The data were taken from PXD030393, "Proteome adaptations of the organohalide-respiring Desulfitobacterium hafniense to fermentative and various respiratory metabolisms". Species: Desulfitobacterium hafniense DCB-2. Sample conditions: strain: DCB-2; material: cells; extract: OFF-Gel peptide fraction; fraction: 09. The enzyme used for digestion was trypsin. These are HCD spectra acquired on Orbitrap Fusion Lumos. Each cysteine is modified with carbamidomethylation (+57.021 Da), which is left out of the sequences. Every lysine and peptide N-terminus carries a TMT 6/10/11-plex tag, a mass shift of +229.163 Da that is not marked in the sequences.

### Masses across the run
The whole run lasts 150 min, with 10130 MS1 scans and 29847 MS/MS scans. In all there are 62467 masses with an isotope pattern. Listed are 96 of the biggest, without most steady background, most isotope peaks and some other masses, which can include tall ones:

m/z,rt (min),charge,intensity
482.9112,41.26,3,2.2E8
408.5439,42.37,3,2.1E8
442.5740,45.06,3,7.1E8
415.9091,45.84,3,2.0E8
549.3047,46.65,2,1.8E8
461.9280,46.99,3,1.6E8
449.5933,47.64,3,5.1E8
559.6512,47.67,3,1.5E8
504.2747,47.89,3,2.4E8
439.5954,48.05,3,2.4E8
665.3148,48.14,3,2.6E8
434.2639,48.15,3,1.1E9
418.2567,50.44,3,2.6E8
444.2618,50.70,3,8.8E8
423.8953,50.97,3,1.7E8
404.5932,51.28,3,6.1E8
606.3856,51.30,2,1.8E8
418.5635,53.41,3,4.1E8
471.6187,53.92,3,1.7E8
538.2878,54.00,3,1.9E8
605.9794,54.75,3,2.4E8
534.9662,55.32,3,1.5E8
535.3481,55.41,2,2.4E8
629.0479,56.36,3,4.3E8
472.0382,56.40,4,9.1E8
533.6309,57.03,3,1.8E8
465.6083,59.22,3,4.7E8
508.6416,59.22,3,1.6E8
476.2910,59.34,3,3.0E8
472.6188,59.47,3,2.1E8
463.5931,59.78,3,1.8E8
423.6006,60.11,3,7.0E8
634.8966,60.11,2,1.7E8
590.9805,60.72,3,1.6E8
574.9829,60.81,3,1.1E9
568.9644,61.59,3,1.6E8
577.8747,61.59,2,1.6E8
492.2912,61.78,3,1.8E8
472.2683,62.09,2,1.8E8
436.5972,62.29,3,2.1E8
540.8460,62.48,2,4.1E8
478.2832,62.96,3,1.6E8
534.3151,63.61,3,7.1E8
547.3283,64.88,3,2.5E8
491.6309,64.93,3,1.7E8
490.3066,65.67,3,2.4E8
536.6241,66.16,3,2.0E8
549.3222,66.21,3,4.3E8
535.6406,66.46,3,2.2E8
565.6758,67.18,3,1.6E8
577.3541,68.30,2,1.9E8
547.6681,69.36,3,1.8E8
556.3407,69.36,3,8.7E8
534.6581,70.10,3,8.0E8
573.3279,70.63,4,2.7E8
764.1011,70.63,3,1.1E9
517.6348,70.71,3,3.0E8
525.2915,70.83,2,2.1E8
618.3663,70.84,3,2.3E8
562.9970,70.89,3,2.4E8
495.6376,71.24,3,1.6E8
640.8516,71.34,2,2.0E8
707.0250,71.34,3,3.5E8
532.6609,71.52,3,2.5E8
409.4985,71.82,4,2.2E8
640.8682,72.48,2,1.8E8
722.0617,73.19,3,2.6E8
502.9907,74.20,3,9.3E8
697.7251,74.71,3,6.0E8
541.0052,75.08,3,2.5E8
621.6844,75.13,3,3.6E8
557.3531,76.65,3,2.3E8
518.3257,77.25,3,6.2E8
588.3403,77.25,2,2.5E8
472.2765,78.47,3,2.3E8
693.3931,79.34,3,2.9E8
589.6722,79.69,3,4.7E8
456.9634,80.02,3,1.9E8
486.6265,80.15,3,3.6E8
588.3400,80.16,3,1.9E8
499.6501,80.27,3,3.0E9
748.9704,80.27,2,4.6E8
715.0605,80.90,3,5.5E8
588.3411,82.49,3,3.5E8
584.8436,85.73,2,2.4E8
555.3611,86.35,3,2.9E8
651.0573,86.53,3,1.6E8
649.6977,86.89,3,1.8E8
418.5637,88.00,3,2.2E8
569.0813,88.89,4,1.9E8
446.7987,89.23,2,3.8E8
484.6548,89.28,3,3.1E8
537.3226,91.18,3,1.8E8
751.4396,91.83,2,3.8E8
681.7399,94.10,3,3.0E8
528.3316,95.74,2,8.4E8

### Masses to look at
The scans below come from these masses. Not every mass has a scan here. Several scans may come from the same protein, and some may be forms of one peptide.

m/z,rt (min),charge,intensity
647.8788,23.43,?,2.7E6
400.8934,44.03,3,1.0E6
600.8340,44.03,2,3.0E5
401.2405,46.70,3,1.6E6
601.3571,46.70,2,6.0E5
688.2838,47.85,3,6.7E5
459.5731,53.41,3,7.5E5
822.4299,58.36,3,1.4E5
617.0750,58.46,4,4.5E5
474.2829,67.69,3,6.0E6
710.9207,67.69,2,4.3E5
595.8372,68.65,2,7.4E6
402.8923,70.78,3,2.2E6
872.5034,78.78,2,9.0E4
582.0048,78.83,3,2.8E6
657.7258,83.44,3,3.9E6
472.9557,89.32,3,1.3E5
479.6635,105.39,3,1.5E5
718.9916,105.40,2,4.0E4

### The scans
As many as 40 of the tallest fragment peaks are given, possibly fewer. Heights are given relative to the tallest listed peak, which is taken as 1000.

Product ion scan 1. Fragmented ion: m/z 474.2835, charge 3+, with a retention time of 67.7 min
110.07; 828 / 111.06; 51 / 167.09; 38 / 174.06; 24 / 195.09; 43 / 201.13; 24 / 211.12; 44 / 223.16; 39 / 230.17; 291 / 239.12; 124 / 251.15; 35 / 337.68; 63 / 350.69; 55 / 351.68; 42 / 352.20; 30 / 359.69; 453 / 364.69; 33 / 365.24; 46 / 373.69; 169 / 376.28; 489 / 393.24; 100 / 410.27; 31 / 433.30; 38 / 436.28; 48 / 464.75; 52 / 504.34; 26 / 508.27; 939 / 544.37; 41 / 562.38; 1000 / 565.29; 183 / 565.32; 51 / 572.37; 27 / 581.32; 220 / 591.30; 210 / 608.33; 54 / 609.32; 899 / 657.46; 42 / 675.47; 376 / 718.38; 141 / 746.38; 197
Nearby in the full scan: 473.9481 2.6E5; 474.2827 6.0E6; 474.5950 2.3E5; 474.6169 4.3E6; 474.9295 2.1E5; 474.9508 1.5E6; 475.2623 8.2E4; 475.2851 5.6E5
Peptide candidates:
* YDTHLSVK: 0.99
Annotated peaks: imm(H) (110.07); LS internal (201.13); TH-CO internal (211.12); HL-CO internal (223.16); cleaved tag (230.17); TH internal (239.12); HL internal (251.15); THL internal (352.20); b4-H2O++ (364.69); a1 (365.24); b4++ (373.69); y1 (376.28); b1 (393.24); b6-H2O++ (464.75); b2 (508.27); y3-H2O (544.37); y3 (562.38); a3 (581.32); b3-H2O (591.30); b3 (609.32); y4-H2O (657.46); y4 (675.47); a4 (718.38); b4 (746.38)

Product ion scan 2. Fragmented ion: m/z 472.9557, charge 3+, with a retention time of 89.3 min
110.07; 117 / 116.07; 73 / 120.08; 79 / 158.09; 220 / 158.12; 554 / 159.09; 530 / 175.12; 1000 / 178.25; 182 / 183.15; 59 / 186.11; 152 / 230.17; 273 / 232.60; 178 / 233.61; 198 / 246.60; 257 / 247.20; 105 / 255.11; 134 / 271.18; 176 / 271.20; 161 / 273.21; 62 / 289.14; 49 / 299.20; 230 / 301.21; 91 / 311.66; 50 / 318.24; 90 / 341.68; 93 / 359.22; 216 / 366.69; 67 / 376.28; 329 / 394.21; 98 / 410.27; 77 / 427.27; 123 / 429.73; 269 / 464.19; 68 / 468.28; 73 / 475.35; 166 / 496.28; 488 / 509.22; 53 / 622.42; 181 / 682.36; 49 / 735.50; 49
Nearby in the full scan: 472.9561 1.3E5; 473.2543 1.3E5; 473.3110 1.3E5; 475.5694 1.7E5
Peptide candidates:
* EHWLFVK: 0.99
Annotated peaks: imm(H) (110.07); imm(F) (120.08); imm(W) (159.09); cleaved tag (230.17); b3++ (341.68); b1 (359.22); y1 (376.28); a2 (468.28); y2 (475.35); b2 (496.28); y3 (622.42); b3 (682.36); y4 (735.50)

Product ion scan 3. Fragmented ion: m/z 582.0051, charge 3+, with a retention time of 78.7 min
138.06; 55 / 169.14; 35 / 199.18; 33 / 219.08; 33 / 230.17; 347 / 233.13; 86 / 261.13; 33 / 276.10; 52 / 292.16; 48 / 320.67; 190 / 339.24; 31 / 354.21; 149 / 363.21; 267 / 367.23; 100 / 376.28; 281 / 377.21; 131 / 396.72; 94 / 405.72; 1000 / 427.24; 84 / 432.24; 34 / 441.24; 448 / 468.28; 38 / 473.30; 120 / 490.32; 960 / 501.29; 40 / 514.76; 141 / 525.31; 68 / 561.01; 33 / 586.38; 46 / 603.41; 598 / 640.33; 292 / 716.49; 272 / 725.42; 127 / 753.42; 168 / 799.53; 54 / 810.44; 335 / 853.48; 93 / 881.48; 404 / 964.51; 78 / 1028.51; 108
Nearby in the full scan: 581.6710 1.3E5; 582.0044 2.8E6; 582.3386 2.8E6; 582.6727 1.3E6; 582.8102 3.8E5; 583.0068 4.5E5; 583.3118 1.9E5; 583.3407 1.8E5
Peptide candidates:
* HTDGLGAM[Oxidation]LLNK: 0.99
Annotated peaks: AM[Oxidation] internal (219.08); cleaved tag (230.17); M[Oxidation]L-CO internal (233.13); M[Oxidation]L internal (261.13); GAM[Oxidation] internal (276.10); b3++ (292.16); b4++ (320.67); a1 (339.24); b1 (367.23); y1 (376.28); b5++ (377.21); b6-H2O++ (396.72); b6++ (405.72); b7-H2O++ (432.24); b7++ (441.24); b2 (468.28); y2-NH3 (473.30); y2 (490.32); b8++ (514.76); y3-NH3 (586.38); y3 (603.41); b4 (640.33); y4 (716.49); a5 (725.42); b5 (753.42); y5-CH4SO (799.53); b6 (810.44); a7 (853.48); b7 (881.48); b8-CH4SO (964.51); b8 (1028.51)

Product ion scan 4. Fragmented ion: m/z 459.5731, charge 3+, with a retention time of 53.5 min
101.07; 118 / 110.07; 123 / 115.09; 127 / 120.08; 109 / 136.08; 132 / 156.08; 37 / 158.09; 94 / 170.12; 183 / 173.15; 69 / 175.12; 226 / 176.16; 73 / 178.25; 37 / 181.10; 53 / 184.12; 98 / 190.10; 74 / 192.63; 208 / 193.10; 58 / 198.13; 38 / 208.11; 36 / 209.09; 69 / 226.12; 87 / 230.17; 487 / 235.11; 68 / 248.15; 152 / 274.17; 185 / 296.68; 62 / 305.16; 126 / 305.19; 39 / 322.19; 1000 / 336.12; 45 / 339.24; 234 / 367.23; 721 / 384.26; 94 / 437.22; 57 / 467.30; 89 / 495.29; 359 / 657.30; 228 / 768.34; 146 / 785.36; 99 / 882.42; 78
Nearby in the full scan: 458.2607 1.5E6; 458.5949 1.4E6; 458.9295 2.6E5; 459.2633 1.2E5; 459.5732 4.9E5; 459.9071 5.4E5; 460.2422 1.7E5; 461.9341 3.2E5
Peptide candidates:
* HQPQGYDFR: 0.99
Annotated peaks: imm(Q) (101.07); imm(H) (110.07); imm(F) (120.08); imm(Y) (136.08); y1-NH3 (158.09); y1 (175.12); b1++ (184.12); QP-CO internal (198.13); QP internal (226.12); cleaved tag (230.17); b2++ (248.15); b3++ (296.68); y2-NH3 (305.16); y2 (322.19); GYD internal (336.12); a1 (339.24); b1 (367.23); y3 (437.22); a2 (467.30); b2 (495.29); y5 (657.30); y6-NH3 (768.34); y6 (785.36); y7 (882.42)

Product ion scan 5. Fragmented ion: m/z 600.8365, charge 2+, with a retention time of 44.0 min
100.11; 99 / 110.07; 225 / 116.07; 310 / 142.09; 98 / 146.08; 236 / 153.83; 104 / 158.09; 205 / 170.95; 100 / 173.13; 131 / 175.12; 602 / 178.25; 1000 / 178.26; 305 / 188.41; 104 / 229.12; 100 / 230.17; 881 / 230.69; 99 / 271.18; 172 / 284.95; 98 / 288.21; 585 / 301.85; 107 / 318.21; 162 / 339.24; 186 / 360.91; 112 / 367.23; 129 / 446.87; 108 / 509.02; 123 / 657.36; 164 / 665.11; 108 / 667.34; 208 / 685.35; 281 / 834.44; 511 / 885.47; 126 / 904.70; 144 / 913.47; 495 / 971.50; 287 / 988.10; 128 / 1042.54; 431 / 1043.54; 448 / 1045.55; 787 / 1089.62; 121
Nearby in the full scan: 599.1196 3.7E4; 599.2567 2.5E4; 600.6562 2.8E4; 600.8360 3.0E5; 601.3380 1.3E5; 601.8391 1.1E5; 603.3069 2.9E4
Peptide candidates:
* HGSSSVELR: 0.98
Annotated peaks: imm(H) (110.07); y1-NH3 (158.09); y1 (175.12); cleaved tag (230.17); y2-NH3 (271.18); y2 (288.21); a1 (339.24); b1 (367.23); a5 (657.36); b5-H2O (667.34); b5 (685.35); y8 (834.44); a7 (885.47); b7 (913.47)

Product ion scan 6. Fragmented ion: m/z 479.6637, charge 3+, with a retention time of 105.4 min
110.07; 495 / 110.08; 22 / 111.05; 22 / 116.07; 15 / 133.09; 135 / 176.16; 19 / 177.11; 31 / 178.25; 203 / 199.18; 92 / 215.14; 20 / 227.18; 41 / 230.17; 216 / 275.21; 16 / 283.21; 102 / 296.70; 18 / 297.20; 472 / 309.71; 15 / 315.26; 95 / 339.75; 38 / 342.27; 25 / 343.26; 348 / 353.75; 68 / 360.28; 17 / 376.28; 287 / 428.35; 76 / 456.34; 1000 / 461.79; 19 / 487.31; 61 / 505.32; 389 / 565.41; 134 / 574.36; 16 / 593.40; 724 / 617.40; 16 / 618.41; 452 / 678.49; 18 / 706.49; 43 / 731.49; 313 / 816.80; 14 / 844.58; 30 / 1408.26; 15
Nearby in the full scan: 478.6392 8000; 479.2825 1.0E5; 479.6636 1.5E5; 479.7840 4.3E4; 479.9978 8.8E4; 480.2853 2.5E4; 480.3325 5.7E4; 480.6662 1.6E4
Peptide candidates:
* LLHILLEK: 0.99
Annotated peaks: imm(H) (110.07); IL-CO internal (199.18); IL internal (227.18); cleaved tag (230.17); b3++ (297.20); y3++ (309.71); a1 (315.26); b1 (343.26); b4++ (353.75); y1 (376.28); a2 (428.35); b2 (456.34); y2-H2O (487.31); y2 (505.32); a3 (565.41); b3 (593.40); y3 (618.41); a4 (678.49); b4 (706.49); y4 (731.49); y5 (844.58)

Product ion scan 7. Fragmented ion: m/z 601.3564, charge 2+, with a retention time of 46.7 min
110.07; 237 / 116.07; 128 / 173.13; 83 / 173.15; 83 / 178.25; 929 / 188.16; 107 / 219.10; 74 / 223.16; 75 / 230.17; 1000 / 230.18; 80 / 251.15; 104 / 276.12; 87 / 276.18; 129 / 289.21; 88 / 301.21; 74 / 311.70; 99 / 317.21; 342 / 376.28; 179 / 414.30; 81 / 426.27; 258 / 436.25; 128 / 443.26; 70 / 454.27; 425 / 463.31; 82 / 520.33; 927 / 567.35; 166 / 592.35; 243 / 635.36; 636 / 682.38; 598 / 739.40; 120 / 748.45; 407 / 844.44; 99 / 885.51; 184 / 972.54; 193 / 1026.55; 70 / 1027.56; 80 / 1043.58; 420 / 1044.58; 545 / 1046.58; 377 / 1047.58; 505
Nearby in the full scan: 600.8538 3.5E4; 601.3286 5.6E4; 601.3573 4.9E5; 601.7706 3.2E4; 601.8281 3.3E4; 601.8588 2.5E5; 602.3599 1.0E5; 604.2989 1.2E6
Peptide candidates:
* SHLDGSK: 0.99
Annotated peaks: imm(H) (110.07); HL-CO internal (223.16); cleaved tag (230.17); HL internal (251.15); a1 (289.21); b1 (317.21); y1 (376.28); a2 (426.27); b2-H2O (436.25); y6++ (443.26); b2 (454.27); y2 (463.31); y3 (520.33); b3 (567.35); precursor-H2O++ (592.35); y4 (635.36); b4 (682.38); b5 (739.40); y5 (748.45); y6 (885.51)

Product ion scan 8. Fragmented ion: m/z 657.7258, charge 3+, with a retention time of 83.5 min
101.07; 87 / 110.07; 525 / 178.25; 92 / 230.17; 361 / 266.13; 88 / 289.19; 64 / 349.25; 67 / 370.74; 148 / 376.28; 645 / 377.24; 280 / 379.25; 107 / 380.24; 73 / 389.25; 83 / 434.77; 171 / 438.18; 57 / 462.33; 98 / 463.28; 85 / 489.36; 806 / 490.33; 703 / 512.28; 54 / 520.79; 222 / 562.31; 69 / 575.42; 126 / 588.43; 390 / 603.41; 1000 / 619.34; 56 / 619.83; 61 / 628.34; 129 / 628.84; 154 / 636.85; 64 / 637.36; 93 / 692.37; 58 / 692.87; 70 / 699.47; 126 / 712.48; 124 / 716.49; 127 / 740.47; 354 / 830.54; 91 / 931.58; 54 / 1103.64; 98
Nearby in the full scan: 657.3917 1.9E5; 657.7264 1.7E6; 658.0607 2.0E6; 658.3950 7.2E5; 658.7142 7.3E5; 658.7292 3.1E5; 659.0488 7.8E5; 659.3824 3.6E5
Peptide candidates:
* FLIHQGDTNQVIK: 0.99
Annotated peaks: imm(Q) (101.07); imm(H) (110.07); cleaved tag (230.17); HQ internal (266.13); a1 (349.25); b4++ (370.74); y1 (376.28); b1 (377.24); b5++ (434.77); HQGD internal (438.18); a2 (462.33); b6++ (463.28); y2 (489.36); b2 (490.33); b7-NH3++ (512.28); b7++ (520.79); b8-H2O++ (562.31); a3 (575.42); y3 (588.43); b3 (603.41); b9-H2O++ (619.34); b9-NH3++ (619.83); b9++ (628.34); b9++ 13C (628.84); b10++ (692.37); b10++ 13C (692.87); y4-NH3 (699.47); a4 (712.48); y4 (716.49); b4 (740.47); y5 (830.54); y6 (931.58); y8 (1103.64)

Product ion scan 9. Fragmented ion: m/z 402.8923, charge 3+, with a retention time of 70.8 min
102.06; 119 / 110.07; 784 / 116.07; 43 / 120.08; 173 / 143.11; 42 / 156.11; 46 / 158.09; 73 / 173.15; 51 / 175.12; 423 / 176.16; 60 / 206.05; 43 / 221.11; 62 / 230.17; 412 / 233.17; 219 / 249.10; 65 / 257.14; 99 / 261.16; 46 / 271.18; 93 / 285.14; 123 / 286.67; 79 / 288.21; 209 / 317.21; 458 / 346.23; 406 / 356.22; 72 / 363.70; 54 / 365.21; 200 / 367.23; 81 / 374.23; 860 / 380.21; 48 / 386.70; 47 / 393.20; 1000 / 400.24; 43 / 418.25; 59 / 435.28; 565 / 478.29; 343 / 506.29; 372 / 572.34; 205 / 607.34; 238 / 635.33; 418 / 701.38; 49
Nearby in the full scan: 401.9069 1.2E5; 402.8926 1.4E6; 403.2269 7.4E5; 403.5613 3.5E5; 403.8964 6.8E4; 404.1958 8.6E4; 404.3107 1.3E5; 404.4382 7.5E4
Peptide candidates:
* M[Dioxidation]LEHFIR: 0.90
Annotated peaks: imm(E) (102.06); imm(H) (110.07); imm(F) (120.08); y1-NH3 (158.09); y1 (175.12); cleaved tag (230.17); FI-CO internal (233.17); HF-CO internal (257.14); FI internal (261.16); y2-NH3 (271.18); HF internal (285.14); y4++ (286.67); y2 (288.21); a1 (365.21); b4++ (386.70); b1 (393.20); y3-NH3 (418.25); y3 (435.28); a2 (478.29); b2 (506.29); y4 (572.34); a3 (607.34); b3 (635.33); y5 (701.38)

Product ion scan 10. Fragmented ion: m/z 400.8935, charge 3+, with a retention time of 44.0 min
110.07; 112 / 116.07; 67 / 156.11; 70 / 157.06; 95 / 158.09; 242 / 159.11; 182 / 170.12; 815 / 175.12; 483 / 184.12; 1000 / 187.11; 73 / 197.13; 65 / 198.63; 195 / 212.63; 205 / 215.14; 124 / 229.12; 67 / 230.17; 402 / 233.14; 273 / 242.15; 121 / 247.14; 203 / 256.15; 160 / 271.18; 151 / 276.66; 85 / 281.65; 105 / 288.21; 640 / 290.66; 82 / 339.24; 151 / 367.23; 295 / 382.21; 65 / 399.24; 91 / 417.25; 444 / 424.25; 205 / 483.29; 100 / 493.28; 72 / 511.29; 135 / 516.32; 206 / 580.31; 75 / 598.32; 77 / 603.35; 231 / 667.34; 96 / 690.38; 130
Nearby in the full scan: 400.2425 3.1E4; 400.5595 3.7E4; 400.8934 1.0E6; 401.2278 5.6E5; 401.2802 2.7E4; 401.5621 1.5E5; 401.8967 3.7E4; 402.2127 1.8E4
Same neutral mass as scan 5, at another charge and at about the same time. Recurring here: scan 5's b1, y1 and y2.
Peptide candidates:
* HGSSSVELR: 0.99
Annotated peaks: imm(H) (110.07); y1-NH3 (158.09); SV-CO internal (159.11); y1 (175.12); b1++ (184.12); SV internal (187.11); b2++ (212.63); VE internal (229.12); cleaved tag (230.17); b3-H2O++ (247.14); b3++ (256.15); y2-NH3 (271.18); y2 (288.21); b4-H2O++ (290.66); a1 (339.24); b1 (367.23); y3-H2O (399.24); y3 (417.25); b2 (424.25); a3 (483.29); b3-H2O (493.28); b3 (511.29); y4 (516.32); b4-H2O (580.31); b4 (598.32); y5 (603.35); b5-H2O (667.34); y6 (690.38)

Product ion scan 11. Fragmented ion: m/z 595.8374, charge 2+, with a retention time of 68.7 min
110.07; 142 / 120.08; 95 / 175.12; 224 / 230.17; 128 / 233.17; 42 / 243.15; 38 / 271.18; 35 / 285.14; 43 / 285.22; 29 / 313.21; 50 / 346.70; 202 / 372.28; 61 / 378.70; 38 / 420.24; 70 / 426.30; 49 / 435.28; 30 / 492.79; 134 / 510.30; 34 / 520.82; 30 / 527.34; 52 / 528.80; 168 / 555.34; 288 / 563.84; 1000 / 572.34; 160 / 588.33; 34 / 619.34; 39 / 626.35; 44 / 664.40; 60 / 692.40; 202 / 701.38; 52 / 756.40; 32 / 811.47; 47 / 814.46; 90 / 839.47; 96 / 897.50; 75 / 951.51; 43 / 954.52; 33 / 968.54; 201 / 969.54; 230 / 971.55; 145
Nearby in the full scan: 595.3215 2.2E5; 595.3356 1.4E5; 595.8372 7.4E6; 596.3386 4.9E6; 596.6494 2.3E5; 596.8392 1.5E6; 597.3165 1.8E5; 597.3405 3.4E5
Against scan 9, the neutral mass is about 15.99 Da lighter. The peaks in common include that scan's y1, y3, y4 and y5. Shifted by that mass, divided by the ion's charge: scan 9's b3 to 619.34, b4++ to 378.70.
Peptide candidates:
* M[Oxidation]LEHFIR: 0.99
Annotated peaks: imm(H) (110.07); imm(F) (120.08); y1 (175.12); cleaved tag (230.17); y2-NH3 (271.18); b4++ (378.70); b2-CH4SO (426.30); y3 (435.28); b3-CH4SO (555.34); precursor-CH4SO++ (563.84); y4 (572.34); b3 (619.34); b4-CH4SO (692.40); y5 (701.38); b4 (756.40); y6 (814.46); b5-CH4SO (839.47)

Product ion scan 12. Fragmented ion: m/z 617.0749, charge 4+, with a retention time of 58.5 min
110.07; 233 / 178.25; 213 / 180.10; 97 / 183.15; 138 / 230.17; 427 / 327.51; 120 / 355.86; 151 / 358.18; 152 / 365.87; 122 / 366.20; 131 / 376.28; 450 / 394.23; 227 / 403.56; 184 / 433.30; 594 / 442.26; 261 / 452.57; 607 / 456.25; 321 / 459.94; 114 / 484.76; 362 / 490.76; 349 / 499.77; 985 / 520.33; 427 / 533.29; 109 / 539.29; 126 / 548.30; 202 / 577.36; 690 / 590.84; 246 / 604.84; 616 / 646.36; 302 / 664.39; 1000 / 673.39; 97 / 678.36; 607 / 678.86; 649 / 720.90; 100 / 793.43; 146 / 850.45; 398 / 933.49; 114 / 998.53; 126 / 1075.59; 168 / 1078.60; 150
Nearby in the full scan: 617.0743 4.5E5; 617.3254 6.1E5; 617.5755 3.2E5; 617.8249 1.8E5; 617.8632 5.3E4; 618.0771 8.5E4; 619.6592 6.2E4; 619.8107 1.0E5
Peptide candidates:
* RSAETHSPIM[Oxidation]IM[Oxidation]GESGSGK: 0.99
Annotated peaks: imm(H) (110.07); cleaved tag (230.17); PIM[Oxidation] internal (358.18); b8+++ (365.87); b8+++ 13C (366.20); y1 (376.28); b9+++ (403.56); y2 (433.30); b10+++ (452.57); b6++ (456.25); b7-H2O++ (490.76); b7++ (499.77); y3 (520.33); b8-H2O++ (539.29); b8++ (548.30); y4 (577.36); b9++ (604.84); y5 (664.39); b4 (673.39); b10++ (678.36); b10++ 13C (678.86); y6 (793.43); y7 (850.45); y8-CH4SO (933.49); b7 (998.53)

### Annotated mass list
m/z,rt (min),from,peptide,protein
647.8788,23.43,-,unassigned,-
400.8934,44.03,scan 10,HGSSSVELR,"FLG2 of Homo sapiens, a contaminant"
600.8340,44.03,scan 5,HGSSSVELR,"FLG2 of Homo sapiens, a contaminant"
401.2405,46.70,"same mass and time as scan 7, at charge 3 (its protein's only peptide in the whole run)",SHLDGSK,tgt (rests on one peptide)
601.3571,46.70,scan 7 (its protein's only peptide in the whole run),SHLDGSK,tgt (rests on one peptide)
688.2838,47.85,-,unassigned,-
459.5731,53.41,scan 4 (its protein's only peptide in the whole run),HQPQGYDFR,Uncharacterized protein (B8FYE1) (rests on one peptide)
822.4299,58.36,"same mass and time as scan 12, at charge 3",RSAETHSPIM[Oxidation]IM[Oxidation]GESGSGK,"PAS modulated sigma54 specific transcriptional regulator, Fis family (B8FYS1)"
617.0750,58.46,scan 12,RSAETHSPIM[Oxidation]IM[Oxidation]GESGSGK,"PAS modulated sigma54 specific transcriptional regulator, Fis family (B8FYS1)"
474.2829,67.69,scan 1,YDTHLSVK,Arylsulfotransferase (B8FZF6)
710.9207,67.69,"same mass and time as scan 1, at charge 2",YDTHLSVK,Arylsulfotransferase (B8FZF6)
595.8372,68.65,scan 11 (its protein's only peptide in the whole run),M[Oxidation]LEHFIR,glnS (rests on one peptide)
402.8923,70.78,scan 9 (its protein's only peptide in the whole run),M[Dioxidation]LEHFIR,glnS (rests on one peptide)
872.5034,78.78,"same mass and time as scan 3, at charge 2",HTDGLGAM[Oxidation]LLNK,Arylsulfotransferase (B8FZF6)
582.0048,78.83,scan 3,HTDGLGAM[Oxidation]LLNK,Arylsulfotransferase (B8FZF6)
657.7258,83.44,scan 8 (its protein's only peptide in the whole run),FLIHQGDTNQVIK,"Transcriptional regulator, LysR family (B8FZV1) (rests on one peptide)"
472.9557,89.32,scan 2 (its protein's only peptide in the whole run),EHWLFVK,Transcriptional regulator domain protein (B8FZ91) (rests on one peptide)
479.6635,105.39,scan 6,LLHILLEK,"PAS modulated sigma54 specific transcriptional regulator, Fis family (B8FYS1)"
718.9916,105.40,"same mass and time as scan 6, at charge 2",LLHILLEK,"PAS modulated sigma54 specific transcriptional regulator, Fis family (B8FYS1)"

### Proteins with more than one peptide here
- Scans 1 and 3: 2 peptides of Arylsulfotransferase (Dhaf_0171, B8FZF6). These scans cover residues 442-453 and 618-625 of its 626 residues.
- Scans 6 and 12: 2 peptides of PAS modulated sigma54 specific transcriptional regulator, Fis family (Dhaf_2971, B8FYS1). These scans cover residues 172-190 and 268-275 of its 465 residues.